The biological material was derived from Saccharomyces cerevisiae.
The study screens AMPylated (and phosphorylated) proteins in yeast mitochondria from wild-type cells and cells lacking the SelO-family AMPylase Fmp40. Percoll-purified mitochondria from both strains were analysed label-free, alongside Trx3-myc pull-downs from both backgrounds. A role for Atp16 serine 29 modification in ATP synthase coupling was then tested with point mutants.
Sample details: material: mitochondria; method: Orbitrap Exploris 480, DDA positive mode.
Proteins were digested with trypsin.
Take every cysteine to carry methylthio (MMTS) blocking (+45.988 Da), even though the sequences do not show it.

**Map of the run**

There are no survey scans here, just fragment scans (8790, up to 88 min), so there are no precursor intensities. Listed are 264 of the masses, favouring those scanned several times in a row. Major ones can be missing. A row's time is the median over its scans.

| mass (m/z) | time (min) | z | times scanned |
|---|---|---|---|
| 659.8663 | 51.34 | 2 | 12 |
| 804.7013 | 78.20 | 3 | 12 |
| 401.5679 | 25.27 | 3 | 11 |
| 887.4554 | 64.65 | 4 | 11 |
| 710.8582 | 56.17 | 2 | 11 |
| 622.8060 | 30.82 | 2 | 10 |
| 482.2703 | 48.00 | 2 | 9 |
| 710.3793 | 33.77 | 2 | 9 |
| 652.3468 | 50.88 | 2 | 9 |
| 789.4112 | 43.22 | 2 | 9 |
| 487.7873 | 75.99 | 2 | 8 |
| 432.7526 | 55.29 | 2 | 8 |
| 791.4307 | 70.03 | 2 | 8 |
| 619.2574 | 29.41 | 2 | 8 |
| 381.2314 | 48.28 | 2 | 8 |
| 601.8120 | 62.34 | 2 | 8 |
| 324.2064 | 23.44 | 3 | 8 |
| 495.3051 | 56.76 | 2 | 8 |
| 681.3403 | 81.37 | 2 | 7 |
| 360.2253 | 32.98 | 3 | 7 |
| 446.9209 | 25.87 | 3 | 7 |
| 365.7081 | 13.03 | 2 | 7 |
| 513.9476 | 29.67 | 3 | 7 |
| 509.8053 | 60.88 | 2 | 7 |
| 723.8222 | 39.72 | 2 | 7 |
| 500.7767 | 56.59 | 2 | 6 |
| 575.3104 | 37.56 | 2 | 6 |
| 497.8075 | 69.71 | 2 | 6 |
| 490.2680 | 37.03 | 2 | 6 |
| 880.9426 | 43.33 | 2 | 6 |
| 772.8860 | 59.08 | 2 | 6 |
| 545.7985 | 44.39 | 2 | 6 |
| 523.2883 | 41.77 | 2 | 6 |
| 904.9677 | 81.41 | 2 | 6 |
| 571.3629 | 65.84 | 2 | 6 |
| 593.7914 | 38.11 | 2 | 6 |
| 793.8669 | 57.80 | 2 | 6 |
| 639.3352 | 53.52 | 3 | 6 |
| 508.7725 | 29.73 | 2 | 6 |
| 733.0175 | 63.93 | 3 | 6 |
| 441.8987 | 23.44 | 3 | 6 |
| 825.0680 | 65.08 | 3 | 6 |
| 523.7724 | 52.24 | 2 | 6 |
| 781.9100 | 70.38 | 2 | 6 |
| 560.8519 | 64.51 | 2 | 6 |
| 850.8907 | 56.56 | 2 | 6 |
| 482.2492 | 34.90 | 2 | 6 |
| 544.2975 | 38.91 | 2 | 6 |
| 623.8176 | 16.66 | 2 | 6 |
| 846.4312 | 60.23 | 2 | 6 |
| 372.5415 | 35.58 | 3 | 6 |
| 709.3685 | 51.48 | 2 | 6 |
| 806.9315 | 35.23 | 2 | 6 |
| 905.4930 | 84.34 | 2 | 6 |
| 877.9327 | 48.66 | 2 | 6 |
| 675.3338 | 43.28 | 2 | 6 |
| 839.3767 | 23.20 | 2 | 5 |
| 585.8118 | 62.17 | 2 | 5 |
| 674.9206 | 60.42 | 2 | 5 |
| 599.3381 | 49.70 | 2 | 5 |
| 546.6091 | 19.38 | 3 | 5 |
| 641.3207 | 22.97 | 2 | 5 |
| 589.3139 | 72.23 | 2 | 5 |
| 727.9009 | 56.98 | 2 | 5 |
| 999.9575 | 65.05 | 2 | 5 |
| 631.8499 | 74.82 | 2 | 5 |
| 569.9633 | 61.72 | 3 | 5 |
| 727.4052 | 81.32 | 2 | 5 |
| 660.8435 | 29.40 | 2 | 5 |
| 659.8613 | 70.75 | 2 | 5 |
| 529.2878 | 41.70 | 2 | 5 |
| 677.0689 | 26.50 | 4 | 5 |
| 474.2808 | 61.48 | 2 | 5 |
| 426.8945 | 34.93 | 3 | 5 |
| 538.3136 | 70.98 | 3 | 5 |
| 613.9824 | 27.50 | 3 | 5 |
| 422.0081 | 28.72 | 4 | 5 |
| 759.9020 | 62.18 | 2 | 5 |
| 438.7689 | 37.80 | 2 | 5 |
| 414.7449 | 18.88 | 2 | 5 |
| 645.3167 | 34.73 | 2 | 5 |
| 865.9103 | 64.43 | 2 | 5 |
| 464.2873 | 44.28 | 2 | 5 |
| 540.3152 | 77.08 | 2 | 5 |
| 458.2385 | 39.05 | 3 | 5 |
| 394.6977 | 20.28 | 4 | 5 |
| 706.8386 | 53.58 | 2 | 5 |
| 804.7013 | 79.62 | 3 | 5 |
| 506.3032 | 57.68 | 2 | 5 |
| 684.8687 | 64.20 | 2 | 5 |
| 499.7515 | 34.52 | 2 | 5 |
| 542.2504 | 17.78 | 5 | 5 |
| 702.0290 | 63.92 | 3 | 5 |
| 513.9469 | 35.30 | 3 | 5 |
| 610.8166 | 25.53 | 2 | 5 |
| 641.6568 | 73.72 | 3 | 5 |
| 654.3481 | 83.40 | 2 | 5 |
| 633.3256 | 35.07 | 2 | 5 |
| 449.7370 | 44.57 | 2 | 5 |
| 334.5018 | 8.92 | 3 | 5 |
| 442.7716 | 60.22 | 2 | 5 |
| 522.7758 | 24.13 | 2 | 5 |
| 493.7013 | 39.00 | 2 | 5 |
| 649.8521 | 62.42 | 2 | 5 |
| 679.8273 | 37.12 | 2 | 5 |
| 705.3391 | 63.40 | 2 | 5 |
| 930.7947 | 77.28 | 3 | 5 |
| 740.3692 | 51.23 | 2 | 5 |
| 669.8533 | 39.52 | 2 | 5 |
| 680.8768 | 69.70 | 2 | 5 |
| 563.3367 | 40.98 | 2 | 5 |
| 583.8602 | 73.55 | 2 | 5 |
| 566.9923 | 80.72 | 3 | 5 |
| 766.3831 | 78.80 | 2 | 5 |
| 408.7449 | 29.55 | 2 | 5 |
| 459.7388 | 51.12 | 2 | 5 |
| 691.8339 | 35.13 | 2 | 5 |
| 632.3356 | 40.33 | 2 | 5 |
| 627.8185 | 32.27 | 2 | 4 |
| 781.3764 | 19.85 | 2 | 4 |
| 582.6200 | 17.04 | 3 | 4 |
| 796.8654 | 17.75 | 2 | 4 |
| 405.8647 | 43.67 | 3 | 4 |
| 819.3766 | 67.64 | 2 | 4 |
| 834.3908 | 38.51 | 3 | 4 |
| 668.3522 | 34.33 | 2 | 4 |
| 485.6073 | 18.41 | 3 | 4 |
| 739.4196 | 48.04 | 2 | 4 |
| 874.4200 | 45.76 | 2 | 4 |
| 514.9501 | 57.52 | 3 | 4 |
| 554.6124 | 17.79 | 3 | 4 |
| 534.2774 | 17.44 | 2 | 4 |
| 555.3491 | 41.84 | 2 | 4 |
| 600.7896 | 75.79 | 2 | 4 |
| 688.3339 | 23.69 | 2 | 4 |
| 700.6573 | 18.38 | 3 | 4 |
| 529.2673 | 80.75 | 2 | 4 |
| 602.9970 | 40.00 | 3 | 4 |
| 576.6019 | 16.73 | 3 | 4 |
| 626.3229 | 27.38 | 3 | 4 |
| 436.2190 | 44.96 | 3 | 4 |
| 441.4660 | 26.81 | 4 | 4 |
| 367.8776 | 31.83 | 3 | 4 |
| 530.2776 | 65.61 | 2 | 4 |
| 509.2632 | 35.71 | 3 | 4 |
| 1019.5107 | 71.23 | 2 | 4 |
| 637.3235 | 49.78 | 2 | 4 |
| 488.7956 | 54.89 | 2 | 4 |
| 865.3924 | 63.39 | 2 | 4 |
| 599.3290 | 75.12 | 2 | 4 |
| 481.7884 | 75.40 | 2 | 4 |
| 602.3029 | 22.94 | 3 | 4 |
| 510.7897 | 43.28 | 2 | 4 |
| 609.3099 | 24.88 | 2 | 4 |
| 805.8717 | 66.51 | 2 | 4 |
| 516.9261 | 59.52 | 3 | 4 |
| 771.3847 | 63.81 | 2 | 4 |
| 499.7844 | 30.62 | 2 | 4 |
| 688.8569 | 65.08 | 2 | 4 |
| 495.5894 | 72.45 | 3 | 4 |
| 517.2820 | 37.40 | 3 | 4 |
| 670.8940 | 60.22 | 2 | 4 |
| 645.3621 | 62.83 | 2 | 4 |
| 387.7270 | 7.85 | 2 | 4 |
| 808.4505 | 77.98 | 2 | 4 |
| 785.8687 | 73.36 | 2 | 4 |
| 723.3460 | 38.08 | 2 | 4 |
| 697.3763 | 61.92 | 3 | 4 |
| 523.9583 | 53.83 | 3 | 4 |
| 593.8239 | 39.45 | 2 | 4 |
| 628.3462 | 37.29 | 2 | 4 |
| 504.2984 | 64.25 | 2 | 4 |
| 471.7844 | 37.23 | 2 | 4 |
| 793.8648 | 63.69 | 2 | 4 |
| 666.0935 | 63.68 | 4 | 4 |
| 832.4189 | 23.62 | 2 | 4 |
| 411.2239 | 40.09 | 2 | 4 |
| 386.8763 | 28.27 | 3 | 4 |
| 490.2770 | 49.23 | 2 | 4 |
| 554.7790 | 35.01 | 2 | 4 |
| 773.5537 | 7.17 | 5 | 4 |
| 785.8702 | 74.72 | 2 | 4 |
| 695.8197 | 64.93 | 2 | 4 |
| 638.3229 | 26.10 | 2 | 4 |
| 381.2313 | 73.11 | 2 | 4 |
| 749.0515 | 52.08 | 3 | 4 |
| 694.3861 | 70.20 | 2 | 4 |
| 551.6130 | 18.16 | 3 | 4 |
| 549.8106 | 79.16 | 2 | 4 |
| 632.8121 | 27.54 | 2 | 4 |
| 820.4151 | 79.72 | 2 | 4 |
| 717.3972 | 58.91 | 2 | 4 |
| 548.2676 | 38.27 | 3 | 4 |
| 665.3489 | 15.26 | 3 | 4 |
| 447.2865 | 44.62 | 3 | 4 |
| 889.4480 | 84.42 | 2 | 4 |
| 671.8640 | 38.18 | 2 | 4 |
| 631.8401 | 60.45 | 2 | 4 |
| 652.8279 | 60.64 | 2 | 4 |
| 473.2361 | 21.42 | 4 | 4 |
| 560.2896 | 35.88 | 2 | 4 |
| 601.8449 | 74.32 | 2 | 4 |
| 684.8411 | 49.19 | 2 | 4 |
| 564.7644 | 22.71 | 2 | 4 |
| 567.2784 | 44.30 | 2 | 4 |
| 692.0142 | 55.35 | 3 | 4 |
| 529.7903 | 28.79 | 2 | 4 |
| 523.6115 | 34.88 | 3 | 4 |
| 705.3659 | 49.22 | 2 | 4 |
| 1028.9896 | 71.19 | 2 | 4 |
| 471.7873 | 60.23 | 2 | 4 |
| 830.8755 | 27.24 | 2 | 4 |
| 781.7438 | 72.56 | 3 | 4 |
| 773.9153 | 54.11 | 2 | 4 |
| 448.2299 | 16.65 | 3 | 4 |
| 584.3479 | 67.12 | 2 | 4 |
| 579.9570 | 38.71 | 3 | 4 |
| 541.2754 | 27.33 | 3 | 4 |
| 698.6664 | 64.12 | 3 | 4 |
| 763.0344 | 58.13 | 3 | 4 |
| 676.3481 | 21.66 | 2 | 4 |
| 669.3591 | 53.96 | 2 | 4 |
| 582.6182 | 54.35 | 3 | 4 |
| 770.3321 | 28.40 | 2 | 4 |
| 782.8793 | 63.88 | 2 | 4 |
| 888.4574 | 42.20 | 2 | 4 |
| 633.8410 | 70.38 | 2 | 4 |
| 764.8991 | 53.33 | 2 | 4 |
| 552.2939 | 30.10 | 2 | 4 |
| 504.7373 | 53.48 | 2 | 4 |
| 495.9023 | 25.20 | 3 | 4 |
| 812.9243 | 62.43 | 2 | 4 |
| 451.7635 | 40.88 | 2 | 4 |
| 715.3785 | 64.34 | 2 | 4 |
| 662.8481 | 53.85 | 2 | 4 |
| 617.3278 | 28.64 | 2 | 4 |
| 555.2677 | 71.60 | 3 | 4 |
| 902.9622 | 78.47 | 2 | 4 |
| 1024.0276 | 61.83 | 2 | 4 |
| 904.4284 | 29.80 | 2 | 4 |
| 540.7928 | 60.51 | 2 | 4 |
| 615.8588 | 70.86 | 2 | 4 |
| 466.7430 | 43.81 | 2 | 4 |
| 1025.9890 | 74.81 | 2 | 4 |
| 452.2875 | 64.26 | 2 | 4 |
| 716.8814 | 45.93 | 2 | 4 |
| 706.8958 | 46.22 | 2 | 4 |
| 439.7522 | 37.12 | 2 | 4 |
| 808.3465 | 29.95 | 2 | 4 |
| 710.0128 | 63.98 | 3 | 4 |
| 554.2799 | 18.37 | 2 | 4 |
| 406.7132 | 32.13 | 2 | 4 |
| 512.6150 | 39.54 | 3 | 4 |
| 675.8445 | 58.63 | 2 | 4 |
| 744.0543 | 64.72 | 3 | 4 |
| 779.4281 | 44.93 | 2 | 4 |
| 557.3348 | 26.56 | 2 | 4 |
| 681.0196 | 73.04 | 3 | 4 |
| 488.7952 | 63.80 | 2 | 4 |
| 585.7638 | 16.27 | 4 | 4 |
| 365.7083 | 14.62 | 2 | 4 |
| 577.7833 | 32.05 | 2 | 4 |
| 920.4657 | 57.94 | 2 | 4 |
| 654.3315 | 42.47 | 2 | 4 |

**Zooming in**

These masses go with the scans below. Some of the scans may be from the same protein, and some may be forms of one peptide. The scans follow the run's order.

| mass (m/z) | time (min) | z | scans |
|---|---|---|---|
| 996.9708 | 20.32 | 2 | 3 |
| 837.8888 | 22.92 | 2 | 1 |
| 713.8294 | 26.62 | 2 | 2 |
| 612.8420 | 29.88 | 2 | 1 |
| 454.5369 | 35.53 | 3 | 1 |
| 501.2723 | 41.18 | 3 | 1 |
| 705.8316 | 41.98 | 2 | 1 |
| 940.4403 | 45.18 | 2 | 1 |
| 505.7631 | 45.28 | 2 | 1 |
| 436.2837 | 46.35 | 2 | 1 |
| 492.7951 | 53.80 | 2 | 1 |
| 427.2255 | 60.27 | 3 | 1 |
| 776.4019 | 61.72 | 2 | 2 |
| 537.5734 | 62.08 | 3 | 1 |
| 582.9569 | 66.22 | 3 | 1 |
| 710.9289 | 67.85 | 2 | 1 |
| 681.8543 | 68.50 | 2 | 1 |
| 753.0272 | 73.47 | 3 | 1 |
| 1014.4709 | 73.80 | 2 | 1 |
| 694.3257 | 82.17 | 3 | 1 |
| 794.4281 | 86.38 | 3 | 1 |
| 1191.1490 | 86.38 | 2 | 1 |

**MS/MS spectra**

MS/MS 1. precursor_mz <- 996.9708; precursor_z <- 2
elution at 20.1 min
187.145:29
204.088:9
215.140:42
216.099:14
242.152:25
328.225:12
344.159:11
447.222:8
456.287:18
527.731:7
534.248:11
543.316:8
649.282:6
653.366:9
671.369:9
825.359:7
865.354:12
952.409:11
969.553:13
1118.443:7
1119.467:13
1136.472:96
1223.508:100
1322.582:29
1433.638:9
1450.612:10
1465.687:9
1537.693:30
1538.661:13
Peak assignments:
m/z 447.222: y4
m/z 534.248: y5 +S
m/z 649.282: y6 +D
m/z 865.354: y8 +SE
m/z 1136.472: y11 +PSS
m/z 1223.508: y12 +S
m/z 1322.582: y13 +V
m/z 1450.612: y14 +Q
m/z 215.140: b2 +TI
m/z 328.225: b3 +I
m/z 456.287: b4 +Q
m/z 543.316: b5 +S
m/z 671.369: b6 +Q
m/z 653.366: b6-H2O
m/z 187.145: a2
m/z 216.099: int QS
m/z 242.152: int IQ
m/z 344.159: int QSQ
Candidate peptides:
#1 TIIQSQVSPSSSEDSNEGK (prob. 99%)
Protein: Peroxisomal adenine nucleotide transporter 1 (ANT1, Q06497)

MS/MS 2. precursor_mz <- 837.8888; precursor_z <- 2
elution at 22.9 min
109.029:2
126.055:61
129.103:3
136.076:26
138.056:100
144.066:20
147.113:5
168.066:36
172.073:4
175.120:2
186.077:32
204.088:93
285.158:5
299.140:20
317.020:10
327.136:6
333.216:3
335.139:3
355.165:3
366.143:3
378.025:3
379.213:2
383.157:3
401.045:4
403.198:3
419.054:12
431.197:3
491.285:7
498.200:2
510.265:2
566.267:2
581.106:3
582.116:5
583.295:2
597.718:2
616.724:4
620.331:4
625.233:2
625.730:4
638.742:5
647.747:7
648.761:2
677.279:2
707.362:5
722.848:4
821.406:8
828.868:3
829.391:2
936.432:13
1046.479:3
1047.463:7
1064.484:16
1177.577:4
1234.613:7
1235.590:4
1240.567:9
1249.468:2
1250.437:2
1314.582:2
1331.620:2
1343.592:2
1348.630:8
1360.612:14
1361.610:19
Peak assignments:
m/z 147.113: y1 +K
m/z 333.216: y3 +SV
m/z 491.285: y5 +GT
m/z 620.331: y6 +E
m/z 707.362: y7 +S
m/z 821.406: y8 +N
m/z 936.432: y9 +D
m/z 1064.484: y10 +Q
m/z 1177.577: y11 +L
m/z 1348.630: y13 +NG
m/z 327.136: b2 +YY
m/z 498.200: b4 +NG
m/z 129.103: y1-H2O
m/z 1046.479: y10-H2O
m/z 1047.463: y10-NH3
m/z 1331.620: y13-NH3
m/z 299.140: a2
m/z 285.158: int NGL
m/z 335.139: int YNG
m/z 136.076: Imm-Y
Candidate peptides:
#1 YYNGLQDNSEGTSVK (prob. 90%)
Protein: Mitochondrial translation factor 2 (MTF2, P10849)

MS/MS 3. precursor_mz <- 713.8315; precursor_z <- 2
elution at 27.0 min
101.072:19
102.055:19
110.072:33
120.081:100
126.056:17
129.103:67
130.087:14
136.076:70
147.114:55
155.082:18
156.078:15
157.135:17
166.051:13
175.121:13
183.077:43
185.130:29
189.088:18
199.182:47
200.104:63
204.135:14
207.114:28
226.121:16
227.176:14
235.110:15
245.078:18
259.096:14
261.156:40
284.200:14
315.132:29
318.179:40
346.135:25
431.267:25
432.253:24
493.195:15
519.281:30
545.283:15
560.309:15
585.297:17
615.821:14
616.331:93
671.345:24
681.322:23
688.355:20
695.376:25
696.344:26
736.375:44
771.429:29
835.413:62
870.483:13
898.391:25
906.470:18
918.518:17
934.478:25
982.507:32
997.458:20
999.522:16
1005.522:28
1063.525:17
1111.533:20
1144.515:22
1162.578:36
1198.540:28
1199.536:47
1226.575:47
Peak assignments:
m/z 147.114: y1 +K
m/z 261.156: y2 +N
m/z 318.179: y3 +G
m/z 431.267: y4 +I
m/z 560.309: y5 +E
m/z 688.355: y6 +Q
m/z 835.413: y7 +M(+15.99)
m/z 934.478: y8 +V
m/z 1063.525: y9 +E
m/z 235.110: b2 +FS
m/z 493.195: b4 +EE
m/z 129.103: y1-H2O
m/z 130.087: y1-NH3
m/z 671.345: y6-NH3
m/z 999.522: y9-CH4SO
m/z 346.135: b3-H2O
m/z 207.114: a2
m/z 101.072: Imm-Q
m/z 102.055: Imm-E
m/z 120.081: Imm-F
Candidate peptides:
#1 FSEEVM(+15.99)QEIGNK (prob. 99%)
Protein: Mitochondrial translation factor 2 (MTF2, P10849)

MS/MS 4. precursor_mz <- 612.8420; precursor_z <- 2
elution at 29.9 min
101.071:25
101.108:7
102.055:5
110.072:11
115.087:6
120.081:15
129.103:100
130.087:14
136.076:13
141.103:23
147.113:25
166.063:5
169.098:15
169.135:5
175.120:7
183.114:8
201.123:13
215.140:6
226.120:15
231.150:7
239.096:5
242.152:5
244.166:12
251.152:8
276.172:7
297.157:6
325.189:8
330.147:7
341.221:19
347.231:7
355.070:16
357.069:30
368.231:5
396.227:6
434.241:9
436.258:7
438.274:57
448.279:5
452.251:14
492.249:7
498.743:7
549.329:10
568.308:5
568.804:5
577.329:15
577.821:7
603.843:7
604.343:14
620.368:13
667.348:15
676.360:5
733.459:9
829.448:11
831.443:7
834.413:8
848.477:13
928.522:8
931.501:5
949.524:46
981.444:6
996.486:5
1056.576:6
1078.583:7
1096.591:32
Peak assignments:
m/z 147.113: y1 +K
m/z 347.231: y3 +SL
m/z 448.279: y4 +T
m/z 549.329: y5 +T
m/z 620.368: y6 +A
m/z 848.477: y8 +DI
m/z 949.524: y9 +T
m/z 1096.591: y10 +F
m/z 276.172: b2 +KF
m/z 492.249: b4 +TD
m/z 1078.583: b10
m/z 129.103: y1-H2O
m/z 130.087: y1-NH3
m/z 831.443: y8-NH3
m/z 101.108: a1
m/z 603.843: parent-H2O^2
m/z 120.081: Imm-F
Candidate peptides:
#1 KFTDIATTSLK (prob. 90%)
Protein: Ribosome-recycling factor, mitochondrial (RRF1, P38771)

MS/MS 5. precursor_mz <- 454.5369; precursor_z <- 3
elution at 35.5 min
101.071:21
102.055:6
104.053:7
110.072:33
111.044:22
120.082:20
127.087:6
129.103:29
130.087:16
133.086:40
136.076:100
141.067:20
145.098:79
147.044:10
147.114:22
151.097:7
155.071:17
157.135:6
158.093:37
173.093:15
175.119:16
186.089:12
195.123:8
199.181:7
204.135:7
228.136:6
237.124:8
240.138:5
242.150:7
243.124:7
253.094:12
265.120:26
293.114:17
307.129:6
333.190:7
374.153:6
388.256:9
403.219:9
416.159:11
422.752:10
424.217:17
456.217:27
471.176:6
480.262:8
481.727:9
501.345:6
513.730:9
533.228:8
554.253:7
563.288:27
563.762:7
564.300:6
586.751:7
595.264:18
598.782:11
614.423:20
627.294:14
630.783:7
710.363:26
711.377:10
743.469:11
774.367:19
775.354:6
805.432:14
Peak assignments:
m/z 175.119: y1 +R
m/z 333.190: y3 +SA
m/z 480.262: y4 +F
m/z 627.294: y5 +M(+15.99)
m/z 774.367: y6 +F
m/z 456.217: y7^2 +H
m/z 513.730: y8^2 +D
m/z 595.264: y9^2 +Y
m/z 630.783: y10^2 +A
m/z 173.093: b2 +TA
m/z 158.093: y1-NH3
m/z 710.363: y6-CH4SO
m/z 424.217: y7-CH4SO^2
m/z 481.727: y8-CH4SO^2
m/z 586.751: y9-NH3^2
m/z 598.782: y10-CH4SO^2
m/z 145.098: a2
m/z 253.094: int DH
m/z 416.159: int YDH
m/z 104.053: Imm-M
m/z 110.072: Imm-H
m/z 120.082: Imm-F
m/z 136.076: Imm-Y
Candidate peptides:
#1 TAYDHFM(+15.99)FSAR (prob. 99%)
Protein: Long-chain-fatty-acid--CoA ligase 2 (FAA2, P39518)

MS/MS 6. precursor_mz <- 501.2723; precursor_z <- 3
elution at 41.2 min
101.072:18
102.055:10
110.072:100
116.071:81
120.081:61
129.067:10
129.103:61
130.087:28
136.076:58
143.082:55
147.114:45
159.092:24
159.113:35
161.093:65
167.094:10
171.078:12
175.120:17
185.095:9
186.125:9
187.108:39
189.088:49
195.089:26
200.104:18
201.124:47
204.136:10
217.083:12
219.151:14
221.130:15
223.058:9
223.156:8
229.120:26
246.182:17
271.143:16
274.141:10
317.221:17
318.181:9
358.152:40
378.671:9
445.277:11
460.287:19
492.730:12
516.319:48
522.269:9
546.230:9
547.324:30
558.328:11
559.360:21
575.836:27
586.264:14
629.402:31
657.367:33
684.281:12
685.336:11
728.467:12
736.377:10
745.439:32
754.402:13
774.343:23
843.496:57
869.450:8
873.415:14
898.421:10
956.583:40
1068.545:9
Peak assignments:
m/z 147.114: y1 +K
m/z 246.182: y2 +V
m/z 317.221: y3 +A
m/z 159.113: y3^2
m/z 445.277: y4 +Q
m/z 516.319: y5 +A
m/z 629.402: y6 +L
m/z 728.467: y7 +V
m/z 843.496: y8 +D
m/z 956.583: y9 +I
m/z 547.324: y10^2 +H
m/z 575.836: y11^2 +G
m/z 657.367: y12^2 +Y
m/z 189.088: b2 +ST
m/z 546.230: b5 +YGH
m/z 774.343: b7 +ID
m/z 873.415: b8 +V
m/z 129.103: y1-H2O
m/z 130.087: y1-NH3
m/z 171.078: b2-H2O
m/z 378.671: b7-H2O^2
m/z 161.093: a2
m/z 167.094: int GH-CO
m/z 195.089: int GH
m/z 200.104: int AQ
m/z 201.124: int ID-CO
m/z 229.120: int ID
m/z 271.143: int AQA
m/z 358.152: int YGH
m/z 101.072: Imm-Q
m/z 110.072: Imm-H
m/z 136.076: Imm-Y
Candidate peptides:
#1 STYGHIDVLAQAVK (prob. 99%)
Protein: Flavoprotein-like protein YCP4 (YCP4, P25349)

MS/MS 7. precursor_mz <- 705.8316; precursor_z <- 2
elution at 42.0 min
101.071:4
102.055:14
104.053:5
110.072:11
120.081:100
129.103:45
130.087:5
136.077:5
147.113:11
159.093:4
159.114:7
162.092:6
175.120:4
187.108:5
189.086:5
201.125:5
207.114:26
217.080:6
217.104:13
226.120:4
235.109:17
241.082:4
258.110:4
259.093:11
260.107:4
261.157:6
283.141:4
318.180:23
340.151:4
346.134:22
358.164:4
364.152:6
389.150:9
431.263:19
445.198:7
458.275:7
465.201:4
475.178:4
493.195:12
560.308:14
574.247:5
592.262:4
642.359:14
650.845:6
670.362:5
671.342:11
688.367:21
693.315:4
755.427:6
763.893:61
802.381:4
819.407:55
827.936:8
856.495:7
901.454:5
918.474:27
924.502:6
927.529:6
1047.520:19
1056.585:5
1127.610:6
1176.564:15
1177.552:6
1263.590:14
Compared with scan 3, this peptide measures about 16.00 Da lighter. Recurring here: scan 3's b2, b4, y1, y2, y3, y4, y5 and y6. Moved by the same mass: that scan's y7 to 819.407, y8 to 918.474, y9 to 1047.520.
Peak assignments:
m/z 147.113: y1 +K
m/z 261.157: y2 +N
m/z 318.180: y3 +G
m/z 431.263: y4 +I
m/z 560.308: y5 +E
m/z 688.367: y6 +Q
m/z 819.407: y7 +M
m/z 918.474: y8 +V
m/z 1047.520: y9 +E
m/z 1176.564: y10 +E
m/z 1263.590: y11 +S
m/z 235.109: b2 +FS
m/z 364.152: b3 +E
m/z 493.195: b4 +E
m/z 592.262: b5 +V
m/z 129.103: y1-H2O
m/z 130.087: y1-NH3
m/z 670.362: y6-H2O
m/z 671.342: y6-NH3
m/z 802.381: y7-NH3
m/z 901.454: y8-NH3
m/z 574.247: b5-H2O
m/z 207.114: a2
m/z 465.201: a4
m/z 241.082: int EE-H2O
m/z 258.110: int QE
m/z 259.093: int EE
m/z 260.107: int MQ
m/z 340.151: int EEV-H2O
m/z 358.164: int EEV
m/z 389.150: int MQE
m/z 445.198: int SEEV
m/z 101.071: Imm-Q
m/z 102.055: Imm-E
m/z 104.053: Imm-M
m/z 120.081: Imm-F
Candidate peptides:
#1 FSEEVMQEIGNK (prob. 99%)
Protein: Mitochondrial translation factor 2 (MTF2, P10849)

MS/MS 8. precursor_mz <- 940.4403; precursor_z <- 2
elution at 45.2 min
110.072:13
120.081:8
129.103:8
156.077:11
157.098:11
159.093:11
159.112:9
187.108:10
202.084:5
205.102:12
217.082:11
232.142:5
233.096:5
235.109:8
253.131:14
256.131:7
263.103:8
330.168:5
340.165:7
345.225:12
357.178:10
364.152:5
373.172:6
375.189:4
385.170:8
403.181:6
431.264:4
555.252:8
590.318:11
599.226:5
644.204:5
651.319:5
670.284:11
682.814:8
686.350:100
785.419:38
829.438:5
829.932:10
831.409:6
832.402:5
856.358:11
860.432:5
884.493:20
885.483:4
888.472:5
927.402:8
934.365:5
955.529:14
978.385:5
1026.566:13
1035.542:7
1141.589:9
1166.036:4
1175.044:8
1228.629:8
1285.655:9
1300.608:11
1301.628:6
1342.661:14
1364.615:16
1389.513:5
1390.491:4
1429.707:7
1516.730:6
Peak assignments:
m/z 232.142: y2 +GR
m/z 345.225: y3 +I
m/z 686.350: y6 +PED
m/z 785.419: y7 +V
m/z 884.493: y8 +V
m/z 955.529: y9 +A
m/z 1026.566: y10 +A
m/z 1141.589: y11 +D
m/z 1228.629: y12 +S
m/z 1285.655: y13 +G
m/z 1342.661: y14 +G
m/z 1429.707: y15 +S
m/z 1516.730: y16 +S
m/z 263.103: b2 +DF
m/z 364.152: b3 +T
m/z 978.385: b11-H2O
m/z 235.109: a2
m/z 202.084: int SGG
m/z 357.178: int DAAV
m/z 120.081: Imm-F
Candidate peptides:
#1 DFTSSGGSDAAVVPEDIGR (prob. 99%)
Protein: Peroxisome assembly protein 22 (PEX22, P39718)

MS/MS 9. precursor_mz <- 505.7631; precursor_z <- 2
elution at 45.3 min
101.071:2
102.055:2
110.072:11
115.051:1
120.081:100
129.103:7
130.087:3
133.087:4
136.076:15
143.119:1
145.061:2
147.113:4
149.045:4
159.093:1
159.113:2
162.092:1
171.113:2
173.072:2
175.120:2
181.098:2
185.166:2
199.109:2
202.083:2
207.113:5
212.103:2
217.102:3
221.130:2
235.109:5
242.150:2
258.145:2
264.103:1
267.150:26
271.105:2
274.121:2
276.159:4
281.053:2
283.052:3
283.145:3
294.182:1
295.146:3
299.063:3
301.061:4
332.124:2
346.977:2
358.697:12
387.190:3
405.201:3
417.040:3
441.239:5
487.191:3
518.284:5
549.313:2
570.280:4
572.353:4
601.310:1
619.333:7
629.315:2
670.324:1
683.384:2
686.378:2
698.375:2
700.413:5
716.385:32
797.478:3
Peak assignments:
m/z 147.113: y1 +K
m/z 276.159: y2 +E
m/z 405.201: y3 +E
m/z 518.284: y4 +L
m/z 619.333: y5 +T
m/z 716.385: y6 +P
m/z 358.697: y6^2
m/z 295.146: b2 +FF
m/z 129.103: y1-H2O
m/z 130.087: y1-NH3
m/z 258.145: y2-H2O
m/z 387.190: y3-H2O
m/z 698.375: y6-H2O
m/z 267.150: a2
m/z 171.113: int PT-CO
m/z 181.098: int PT-H2O
m/z 199.109: int PT
m/z 441.239: int PTLE
m/z 570.280: int PTLEE
m/z 102.055: Imm-E
m/z 120.081: Imm-F
Candidate peptides:
#1 FFPTLEEK (prob. 99%)
Protein: Tricalbin-1 (TCB1, Q12466)

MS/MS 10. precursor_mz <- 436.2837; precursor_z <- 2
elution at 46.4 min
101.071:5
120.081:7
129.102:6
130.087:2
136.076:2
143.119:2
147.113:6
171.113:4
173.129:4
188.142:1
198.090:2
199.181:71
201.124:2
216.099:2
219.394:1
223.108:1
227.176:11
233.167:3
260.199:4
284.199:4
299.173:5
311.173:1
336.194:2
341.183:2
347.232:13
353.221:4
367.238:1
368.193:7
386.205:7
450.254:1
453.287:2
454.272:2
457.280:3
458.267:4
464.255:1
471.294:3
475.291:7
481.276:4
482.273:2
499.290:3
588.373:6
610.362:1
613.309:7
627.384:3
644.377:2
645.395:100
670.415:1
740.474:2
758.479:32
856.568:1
Peak assignments:
m/z 147.113: y1 +K
m/z 260.199: y2 +L
m/z 347.232: y3 +S
m/z 475.291: y4 +Q
m/z 588.373: y5 +L
m/z 645.395: y6 +G
m/z 758.479: y7 +L
m/z 227.176: b2 +LL
m/z 284.199: b3 +G
m/z 129.102: y1-H2O
m/z 130.087: y1-NH3
m/z 457.280: y4-H2O
m/z 458.267: y4-NH3
m/z 627.384: y6-H2O
m/z 740.474: y7-H2O
m/z 199.181: a2
m/z 143.119: int LG-CO
m/z 171.113: int LG
m/z 173.129: int SL-CO
m/z 198.090: int QS-H2O
m/z 201.124: int SL
m/z 216.099: int QS
m/z 299.173: int GLQ
m/z 386.205: int GLQS
m/z 101.071: Imm-Q
Candidate peptides:
#1 LLGLQSLK (prob. 99%)
Protein: Peroxisomal adenine nucleotide transporter 1 (ANT1, Q06497)

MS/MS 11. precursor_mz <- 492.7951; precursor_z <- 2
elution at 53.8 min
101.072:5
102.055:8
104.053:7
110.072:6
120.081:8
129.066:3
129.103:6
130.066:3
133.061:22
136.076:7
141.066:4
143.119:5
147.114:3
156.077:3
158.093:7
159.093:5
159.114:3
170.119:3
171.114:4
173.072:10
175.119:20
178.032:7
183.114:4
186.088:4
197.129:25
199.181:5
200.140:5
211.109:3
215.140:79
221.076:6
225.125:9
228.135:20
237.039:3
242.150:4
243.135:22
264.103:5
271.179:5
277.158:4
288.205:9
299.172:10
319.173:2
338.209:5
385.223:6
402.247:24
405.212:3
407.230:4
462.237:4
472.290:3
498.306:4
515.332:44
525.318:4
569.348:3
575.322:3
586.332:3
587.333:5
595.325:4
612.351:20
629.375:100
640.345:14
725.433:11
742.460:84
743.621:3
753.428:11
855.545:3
Peak assignments:
m/z 175.119: y1 +R
m/z 288.205: y2 +L
m/z 402.247: y3 +N
m/z 515.332: y4 +L
m/z 629.375: y5 +N
m/z 742.460: y6 +L
m/z 855.545: y7 +L
m/z 243.135: b2 +EL
m/z 158.093: y1-NH3
m/z 271.179: y2-NH3
m/z 385.223: y3-NH3
m/z 498.306: y4-NH3
m/z 612.351: y5-NH3
m/z 725.433: y6-NH3
m/z 225.125: b2-H2O
m/z 338.209: b3-H2O
m/z 102.055: a1
m/z 215.140: a2
m/z 200.140: int LN-CO
m/z 228.135: int LN
Candidate peptides:
#1 ELLNLNLR (prob. 99%)
Protein: Mitochondrial translation factor 2 (MTF2, P10849)

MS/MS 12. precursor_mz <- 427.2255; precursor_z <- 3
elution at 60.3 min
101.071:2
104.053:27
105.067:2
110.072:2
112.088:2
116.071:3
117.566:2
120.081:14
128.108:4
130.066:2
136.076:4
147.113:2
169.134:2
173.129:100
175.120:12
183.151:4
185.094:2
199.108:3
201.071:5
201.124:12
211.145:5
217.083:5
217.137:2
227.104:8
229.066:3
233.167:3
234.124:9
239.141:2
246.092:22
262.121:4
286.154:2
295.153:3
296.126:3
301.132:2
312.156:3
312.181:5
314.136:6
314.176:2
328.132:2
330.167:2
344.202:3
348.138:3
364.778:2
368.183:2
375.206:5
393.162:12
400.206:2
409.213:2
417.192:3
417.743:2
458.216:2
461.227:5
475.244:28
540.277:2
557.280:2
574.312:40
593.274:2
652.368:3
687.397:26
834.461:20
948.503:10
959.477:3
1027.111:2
Peak assignments:
m/z 175.120: y1 +R
m/z 312.181: y2 +H
m/z 475.244: y3 +Y
m/z 574.312: y4 +V
m/z 687.397: y5 +L
m/z 344.202: y5^2
m/z 834.461: y6 +F
m/z 948.503: y7 +N
m/z 540.277: y8^2 +M
m/z 201.124: b2 +SI
m/z 593.274: b5 +MNF
m/z 295.153: y2-NH3
m/z 458.216: y3-NH3
m/z 557.280: y4-NH3
m/z 173.129: a2
m/z 234.124: int NF-CO
m/z 246.092: int MN
m/z 262.121: int NF
m/z 301.132: int YH
m/z 375.206: int NFL
m/z 393.162: int MNF
m/z 104.053: Imm-M
m/z 110.072: Imm-H
m/z 112.088: Imm-R-NH3
m/z 120.081: Imm-F
m/z 136.076: Imm-Y
Candidate peptides:
#1 SIMNFLVYHR (prob. 99%)
Protein: Long-chain-fatty-acid--CoA ligase 2 (FAA2, P39518)

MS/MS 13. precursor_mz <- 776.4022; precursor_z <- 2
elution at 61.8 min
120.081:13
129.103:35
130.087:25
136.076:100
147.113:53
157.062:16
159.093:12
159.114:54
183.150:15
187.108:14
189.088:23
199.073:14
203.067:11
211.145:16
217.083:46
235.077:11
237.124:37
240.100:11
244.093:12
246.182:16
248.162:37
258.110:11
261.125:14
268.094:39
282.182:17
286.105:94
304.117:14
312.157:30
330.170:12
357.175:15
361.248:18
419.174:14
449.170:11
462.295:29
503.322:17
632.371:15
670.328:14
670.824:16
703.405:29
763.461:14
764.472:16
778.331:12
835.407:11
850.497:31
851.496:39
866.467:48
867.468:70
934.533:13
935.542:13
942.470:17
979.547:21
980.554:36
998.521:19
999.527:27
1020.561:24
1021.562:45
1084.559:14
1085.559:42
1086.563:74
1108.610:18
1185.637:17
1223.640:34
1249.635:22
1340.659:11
Peak assignments:
m/z 147.113: y1 +K
m/z 246.182: y2 +V
m/z 503.322: y5 +GSL
m/z 632.371: y6 +E
m/z 703.405: y7 +A
m/z 866.467: y8 +Y
m/z 979.547: y9 +L
m/z 217.083: b2 +DT
m/z 330.170: b3 +L
m/z 129.103: y1-H2O
m/z 130.087: y1-NH3
m/z 199.073: b2-H2O
m/z 312.157: b3-H2O
m/z 189.088: a2
m/z 240.100: int AEG-H2O
m/z 258.110: int AEG
m/z 136.076: Imm-Y
Candidate peptides:
#1 DTLDQLYAEGSLVK (prob. 99%)
Protein: Long-chain-fatty-acid--CoA ligase 2 (FAA2, P39518)

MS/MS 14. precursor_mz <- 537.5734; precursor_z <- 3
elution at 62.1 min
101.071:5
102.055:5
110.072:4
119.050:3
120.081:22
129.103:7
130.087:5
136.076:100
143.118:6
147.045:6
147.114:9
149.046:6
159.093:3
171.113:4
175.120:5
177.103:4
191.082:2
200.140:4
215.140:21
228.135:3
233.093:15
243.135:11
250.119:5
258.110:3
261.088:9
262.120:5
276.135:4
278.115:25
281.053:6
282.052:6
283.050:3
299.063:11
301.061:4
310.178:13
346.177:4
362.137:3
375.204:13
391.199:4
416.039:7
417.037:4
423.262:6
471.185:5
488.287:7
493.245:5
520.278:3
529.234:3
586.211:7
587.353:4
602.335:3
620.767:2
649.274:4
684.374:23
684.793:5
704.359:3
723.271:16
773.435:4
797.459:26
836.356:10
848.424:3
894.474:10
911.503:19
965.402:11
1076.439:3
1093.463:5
Peak assignments:
m/z 175.120: y1 +R
m/z 471.185: y3 +CF
m/z 586.211: y4 +D
m/z 723.271: y5 +H
m/z 362.137: y5^2
m/z 836.356: y6 +L
m/z 965.402: y7 +E
m/z 1093.463: y8 +Q
m/z 620.767: y9^2 +F
m/z 649.274: y10^2 +G
m/z 684.793: y11^2 +A
m/z 243.135: b2 +LE
m/z 1076.439: y8-NH3
m/z 215.140: a2
m/z 258.110: int EAG
m/z 276.135: int AGF
m/z 101.071: Imm-Q
m/z 102.055: Imm-E
m/z 110.072: Imm-H
m/z 120.081: Imm-F
Candidate peptides:
#1 LEAGFQELHDCFR (prob. 99%)
Protein: Altered inheritance of mitochondria protein 46, mitochondrial (AIM46, P38885)
Further peaks fit a co-eluting peptide: YNLFNLYK, 2+, precursor 537.78. Ions: y1 147.114, b2 278.115, y2 310.178, b3 391.199, y3 423.262, y5 684.374, y6 797.459, y7 911.503

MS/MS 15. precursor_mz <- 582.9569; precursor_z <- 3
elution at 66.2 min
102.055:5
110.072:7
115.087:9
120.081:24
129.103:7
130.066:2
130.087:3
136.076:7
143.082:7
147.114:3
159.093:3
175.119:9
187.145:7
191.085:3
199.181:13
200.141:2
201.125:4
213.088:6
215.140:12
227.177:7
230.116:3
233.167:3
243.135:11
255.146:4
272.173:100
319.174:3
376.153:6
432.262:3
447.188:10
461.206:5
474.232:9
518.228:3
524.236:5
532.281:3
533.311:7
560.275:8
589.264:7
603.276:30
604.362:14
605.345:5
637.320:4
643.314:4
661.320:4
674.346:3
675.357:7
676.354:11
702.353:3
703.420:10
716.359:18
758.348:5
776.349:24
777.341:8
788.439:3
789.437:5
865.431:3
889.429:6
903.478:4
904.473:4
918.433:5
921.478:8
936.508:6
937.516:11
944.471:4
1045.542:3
Peak assignments:
m/z 175.119: y1 +R
m/z 272.173: y2 +P
m/z 474.232: y4 +SD
m/z 603.276: y5 +E
m/z 716.359: y6 +I
m/z 944.471: y8 +DL
m/z 143.082: b2 +AA
m/z 518.228: b5 +PDY
m/z 589.264: b6 +A
m/z 702.353: b7 +L
m/z 918.433: b9 +TD
m/z 255.146: y2-NH3
m/z 115.087: a2
m/z 376.153: int PDY
m/z 447.188: int APDY
m/z 560.275: int PDYAL
m/z 661.320: int PDYALT
m/z 102.055: Imm-E
m/z 136.076: Imm-Y
Candidate peptides:
#1 AAPDYALTDLIESDPR (prob. 99%)
Protein: Long-chain-fatty-acid--CoA ligase 2 (FAA2, P39518)

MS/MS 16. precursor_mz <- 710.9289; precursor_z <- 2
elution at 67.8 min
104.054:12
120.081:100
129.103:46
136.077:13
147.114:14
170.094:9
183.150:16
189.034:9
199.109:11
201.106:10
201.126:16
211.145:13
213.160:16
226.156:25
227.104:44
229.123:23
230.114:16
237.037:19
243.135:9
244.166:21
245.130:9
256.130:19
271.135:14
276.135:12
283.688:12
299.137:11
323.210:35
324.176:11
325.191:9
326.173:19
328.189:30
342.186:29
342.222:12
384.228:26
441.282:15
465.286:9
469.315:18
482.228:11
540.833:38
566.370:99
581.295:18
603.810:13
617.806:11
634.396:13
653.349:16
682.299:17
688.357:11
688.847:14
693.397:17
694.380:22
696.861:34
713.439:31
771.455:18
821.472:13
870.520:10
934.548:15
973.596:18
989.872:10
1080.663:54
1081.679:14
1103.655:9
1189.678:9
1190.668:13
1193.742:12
Peak assignments:
m/z 1080.663: y10
m/z 540.833: y10^2
m/z 469.315: b4
m/z 566.370: b5 +P
m/z 934.548: y9-H2O
m/z 323.210: b3-H2O
Candidate peptides:
#1 QLVKPIGLTQAPR (prob. 60%)
Protein: Mitochondrial ATPase complex subunit ATP10 (ATP10, P18496), if the peptide is right

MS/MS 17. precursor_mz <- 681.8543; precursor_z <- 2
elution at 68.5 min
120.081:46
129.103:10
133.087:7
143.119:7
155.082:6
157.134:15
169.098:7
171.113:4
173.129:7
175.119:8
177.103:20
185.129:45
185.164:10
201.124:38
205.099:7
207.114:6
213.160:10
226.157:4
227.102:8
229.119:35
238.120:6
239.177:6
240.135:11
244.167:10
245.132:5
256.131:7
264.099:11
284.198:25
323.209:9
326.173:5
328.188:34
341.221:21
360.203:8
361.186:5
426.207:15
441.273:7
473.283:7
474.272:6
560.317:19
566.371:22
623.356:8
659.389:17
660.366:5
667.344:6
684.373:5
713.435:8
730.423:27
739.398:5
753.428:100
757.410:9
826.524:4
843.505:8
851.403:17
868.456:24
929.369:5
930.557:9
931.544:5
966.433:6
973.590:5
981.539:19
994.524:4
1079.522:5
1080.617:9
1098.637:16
Peak assignments: no ion series assigned
Candidate peptides: no reliable match

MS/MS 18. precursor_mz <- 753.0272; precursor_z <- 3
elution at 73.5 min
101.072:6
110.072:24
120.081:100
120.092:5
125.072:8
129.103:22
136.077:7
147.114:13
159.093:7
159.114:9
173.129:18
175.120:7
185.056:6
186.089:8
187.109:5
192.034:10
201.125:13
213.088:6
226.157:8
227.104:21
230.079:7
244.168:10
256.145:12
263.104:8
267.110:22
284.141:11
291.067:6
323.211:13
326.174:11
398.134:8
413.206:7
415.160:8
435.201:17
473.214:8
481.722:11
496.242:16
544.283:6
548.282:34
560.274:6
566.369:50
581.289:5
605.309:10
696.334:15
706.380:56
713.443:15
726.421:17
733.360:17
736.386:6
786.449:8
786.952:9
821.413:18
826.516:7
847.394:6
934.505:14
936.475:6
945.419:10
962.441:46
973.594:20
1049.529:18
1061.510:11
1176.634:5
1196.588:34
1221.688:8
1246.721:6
Peak assignments:
m/z 147.114: y1 +K
m/z 496.242: y4 +SFD
m/z 706.380: y6 +PL
m/z 821.413: y7 +D
m/z 934.505: y8 +L
m/z 1049.529: y9 +D
m/z 1196.588: y10 +F
m/z 267.110: b2 +HE
m/z 435.201: b4 +PA
m/z 548.282: b5 +L
m/z 605.309: b6 +G
m/z 733.360: b7 +Q
m/z 962.441: b9 +ND
m/z 481.722: b9^2
m/z 1061.510: b10 +V
m/z 129.103: y1-H2O
m/z 945.419: b9-NH3
m/z 473.214: b9-NH3^2
m/z 173.129: int LS-CO
m/z 186.089: int GQ
m/z 201.125: int LS
m/z 213.088: int DP
m/z 227.104: int EP
m/z 230.079: int ND
m/z 263.104: int FD
m/z 326.174: int LDP
m/z 413.206: int DPLS
m/z 415.160: int GQND
m/z 560.274: int PLSFD
m/z 101.072: Imm-Q
m/z 110.072: Imm-H
m/z 120.081: Imm-F
Candidate peptides:
#1 HEPALGQNDVFDLDPLSFDK (prob. 99%)
Protein: Exocyst complex component SEC15 (SEC15, P22224)

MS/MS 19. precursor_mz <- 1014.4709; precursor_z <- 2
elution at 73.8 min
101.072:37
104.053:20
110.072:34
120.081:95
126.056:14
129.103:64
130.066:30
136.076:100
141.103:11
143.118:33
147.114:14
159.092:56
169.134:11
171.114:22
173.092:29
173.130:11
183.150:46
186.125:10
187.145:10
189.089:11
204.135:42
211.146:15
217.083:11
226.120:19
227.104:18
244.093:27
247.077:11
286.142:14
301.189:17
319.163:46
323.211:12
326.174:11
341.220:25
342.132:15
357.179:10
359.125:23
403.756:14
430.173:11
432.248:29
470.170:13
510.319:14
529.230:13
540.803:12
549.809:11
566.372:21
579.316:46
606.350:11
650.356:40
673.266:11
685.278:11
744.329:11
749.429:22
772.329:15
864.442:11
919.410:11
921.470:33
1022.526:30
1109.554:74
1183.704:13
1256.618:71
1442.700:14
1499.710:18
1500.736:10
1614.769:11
Peak assignments:
m/z 147.114: y1 +K
m/z 204.135: y2 +G
m/z 319.163: y3 +D
m/z 432.248: y4 +I
m/z 579.316: y5 +F
m/z 650.356: y6 +A
m/z 749.429: y7 +V
m/z 864.442: y8 +D
m/z 921.470: y9 +G
m/z 1022.526: y10 +T
m/z 1109.554: y11 +S
m/z 1256.618: y12 +F
m/z 1442.700: y13 +W
m/z 1499.710: y14 +G
m/z 1614.769: y15 +D
m/z 171.114: b2 +AV
m/z 286.142: b3 +D
m/z 529.230: b5 +QD
m/z 772.329: b7 +GW
m/z 919.410: b8 +F
m/z 129.103: y1-H2O
m/z 186.125: y2-H2O
m/z 143.118: a2
m/z 189.089: int ST
m/z 244.093: int DQ
m/z 359.125: int DQD
m/z 101.072: Imm-Q
m/z 120.081: Imm-F
m/z 159.092: Imm-W
Candidate peptides:
#1 AVDQDGWFSTGDVAFIDGK (prob. 99%)
Protein: Long-chain-fatty-acid--CoA ligase 2 (FAA2, P39518)

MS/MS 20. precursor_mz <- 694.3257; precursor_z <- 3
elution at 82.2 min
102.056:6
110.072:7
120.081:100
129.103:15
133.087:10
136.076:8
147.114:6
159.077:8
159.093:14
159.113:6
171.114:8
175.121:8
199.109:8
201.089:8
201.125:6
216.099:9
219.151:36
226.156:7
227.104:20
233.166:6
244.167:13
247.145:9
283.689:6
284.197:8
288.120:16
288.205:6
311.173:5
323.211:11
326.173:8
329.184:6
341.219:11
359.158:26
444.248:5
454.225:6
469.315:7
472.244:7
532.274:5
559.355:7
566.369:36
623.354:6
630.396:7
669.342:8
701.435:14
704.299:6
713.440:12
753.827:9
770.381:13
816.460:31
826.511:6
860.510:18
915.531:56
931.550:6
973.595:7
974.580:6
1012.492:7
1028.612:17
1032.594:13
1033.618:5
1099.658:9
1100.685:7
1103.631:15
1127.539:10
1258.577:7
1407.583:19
Peak assignments:
m/z 175.121: y1 +R
m/z 288.205: y2 +L
m/z 532.274: y4 +DE
m/z 669.342: y5 +H
m/z 770.381: y6 +T
m/z 1127.539: y9 +DEL
m/z 1258.577: y10 +M
m/z 1407.583: y11 +C
m/z 704.299: y11^2
m/z 753.827: y12^2 +V
m/z 247.145: b2 +FV
m/z 219.151: a2
m/z 311.173: int NTL-H2O
m/z 329.184: int NTL
m/z 102.056: Imm-E
m/z 110.072: Imm-H
m/z 120.081: Imm-F
Candidate peptides:
#1 FVNTLVCMDELTHDELR (prob. 90%)
Protein: Long-chain-fatty-acid--CoA ligase 2 (FAA2, P39518)
Further peaks fit a co-eluting peptide: LGIATAPVLFAWK, 2+, precursor 693.91. Ions: y1 147.114, b2 171.114, b3 284.197, y7 860.510, y8 931.550, y9 1032.594, y10 1103.631

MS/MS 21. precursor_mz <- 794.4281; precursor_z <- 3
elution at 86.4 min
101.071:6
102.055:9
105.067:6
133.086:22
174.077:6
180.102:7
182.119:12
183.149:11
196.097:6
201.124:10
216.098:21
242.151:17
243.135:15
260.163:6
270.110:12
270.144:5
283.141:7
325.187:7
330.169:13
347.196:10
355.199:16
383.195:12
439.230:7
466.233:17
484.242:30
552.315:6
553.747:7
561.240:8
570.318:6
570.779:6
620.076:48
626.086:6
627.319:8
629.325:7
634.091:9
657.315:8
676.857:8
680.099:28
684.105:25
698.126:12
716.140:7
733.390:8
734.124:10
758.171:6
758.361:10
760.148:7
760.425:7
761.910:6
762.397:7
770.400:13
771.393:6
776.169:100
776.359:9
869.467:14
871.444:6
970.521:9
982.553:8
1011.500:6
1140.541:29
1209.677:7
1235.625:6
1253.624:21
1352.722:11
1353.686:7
Peak assignments:
m/z 260.163: y2 +QL
m/z 347.196: y3 +S
m/z 760.425: y8
m/z 270.110: b3 +DGP
m/z 383.195: b4 +I
m/z 484.242: b5 +T
m/z 1011.500: b10
m/z 1140.541: b11 +E
m/z 1253.624: b12 +L
m/z 242.151: y2-H2O
m/z 243.135: y2-NH3
m/z 330.169: y3-NH3
m/z 466.233: b5-H2O
m/z 1235.625: b12-H2O
m/z 355.199: a4
m/z 657.315: int PSTIEE
m/z 101.071: Imm-Q
m/z 102.055: Imm-E
Candidate peptides:
#1 DGPITPSTIEELVLGVAAASISQL (prob. 90%)
Protein: Peroxisomal adenine nucleotide transporter 1 (ANT1, Q06497)

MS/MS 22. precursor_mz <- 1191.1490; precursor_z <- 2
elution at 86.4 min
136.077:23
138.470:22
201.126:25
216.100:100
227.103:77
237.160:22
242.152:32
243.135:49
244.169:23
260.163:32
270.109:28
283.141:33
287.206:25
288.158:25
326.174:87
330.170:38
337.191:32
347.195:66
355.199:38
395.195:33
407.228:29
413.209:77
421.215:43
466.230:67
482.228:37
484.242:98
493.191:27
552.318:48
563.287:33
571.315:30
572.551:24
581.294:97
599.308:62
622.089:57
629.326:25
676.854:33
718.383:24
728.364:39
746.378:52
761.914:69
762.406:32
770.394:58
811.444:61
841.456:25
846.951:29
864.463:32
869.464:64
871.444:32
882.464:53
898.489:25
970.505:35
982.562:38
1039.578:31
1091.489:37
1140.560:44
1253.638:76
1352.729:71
The same neutral mass as scan 21, at another charge and at about the same time. The peaks in common include that scan's b3, b5, b11, b12, y2 and y3.
Peak assignments:
m/z 260.163: y2 +QL
m/z 347.195: y3 +S
m/z 270.109: b3 +DGP
m/z 484.242: b5 +IT
m/z 581.294: b6 +P
m/z 882.464: b9 +STI
m/z 1140.560: b11 +EE
m/z 1253.638: b12 +L
m/z 1352.729: b13 +V
m/z 242.152: y2-H2O
m/z 243.135: y2-NH3
m/z 330.170: y3-NH3
m/z 466.230: b5-H2O
m/z 563.287: b6-H2O
m/z 864.463: b9-H2O
m/z 288.158: int SIS
Candidate peptides:
#1 DGPITPSTIEELVLGVAAASISQL (prob. 90%)
Protein: Peroxisomal adenine nucleotide transporter 1 (ANT1, Q06497)

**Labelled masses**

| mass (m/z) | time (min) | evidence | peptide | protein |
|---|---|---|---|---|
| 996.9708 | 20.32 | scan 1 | TIIQSQVSPSSSEDSNEGK | ANT1 |
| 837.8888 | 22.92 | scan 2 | YYNGLQDNSEGTSVK | MTF2 |
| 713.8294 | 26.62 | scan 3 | FSEEVM(+15.99)QEIGNK | MTF2 |
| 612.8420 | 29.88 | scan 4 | KFTDIATTSLK | RRF1 |
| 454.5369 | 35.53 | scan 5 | TAYDHFM(+15.99)FSAR | FAA2 |
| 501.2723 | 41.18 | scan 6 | STYGHIDVLAQAVK | YCP4 |
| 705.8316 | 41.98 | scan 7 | FSEEVMQEIGNK | MTF2 |
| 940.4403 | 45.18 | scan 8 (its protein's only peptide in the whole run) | DFTSSGGSDAAVVPEDIGR | PEX22 (rests on one peptide) |
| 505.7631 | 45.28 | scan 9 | FFPTLEEK | TCB1 |
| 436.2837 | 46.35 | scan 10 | LLGLQSLK | ANT1 |
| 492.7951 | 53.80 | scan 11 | ELLNLNLR | MTF2 |
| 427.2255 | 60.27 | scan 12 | SIMNFLVYHR | FAA2 |
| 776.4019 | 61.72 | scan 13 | DTLDQLYAEGSLVK | FAA2 |
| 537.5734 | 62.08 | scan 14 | LEAGFQELHDCFR | AIM46 |
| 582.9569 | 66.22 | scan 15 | AAPDYALTDLIESDPR | FAA2 |
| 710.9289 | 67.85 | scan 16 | QLVKPIGLTQAPR (uncertain) | ATP10, if the peptide is right |
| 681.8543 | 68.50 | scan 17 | not assigned | - |
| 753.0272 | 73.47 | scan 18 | HEPALGQNDVFDLDPLSFDK | SEC15 |
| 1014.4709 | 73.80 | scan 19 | AVDQDGWFSTGDVAFIDGK | FAA2 |
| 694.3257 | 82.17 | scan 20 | FVNTLVCMDELTHDELR | FAA2 |
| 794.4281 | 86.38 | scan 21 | DGPITPSTIEELVLGVAAASISQL | ANT1 |
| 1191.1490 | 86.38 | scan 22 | DGPITPSTIEELVLGVAAASISQL | ANT1 |

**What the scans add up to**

- Scans 1, 10, 21 and 22: 3 peptides of Peroxisomal adenine nucleotide transporter 1 (ANT1, Q06497). These scans cover residues 29-47, 107-114 and 117-140 of its 328 residues.
- Scans 2, 3, 7 and 11: 3 peptides of Mitochondrial translation factor 2 (MTF2, P10849). These scans cover residues 82-96, 167-174 and 193-204 of its 440 residues.
- Scans 5, 12, 13, 15, 19 and 20: 6 peptides of Long-chain-fatty-acid--CoA ligase 2 (FAA2, P39518). These scans cover residues 2-17, 94-104, 233-249, 437-446, 563-581 and 727-740 of its 744 residues.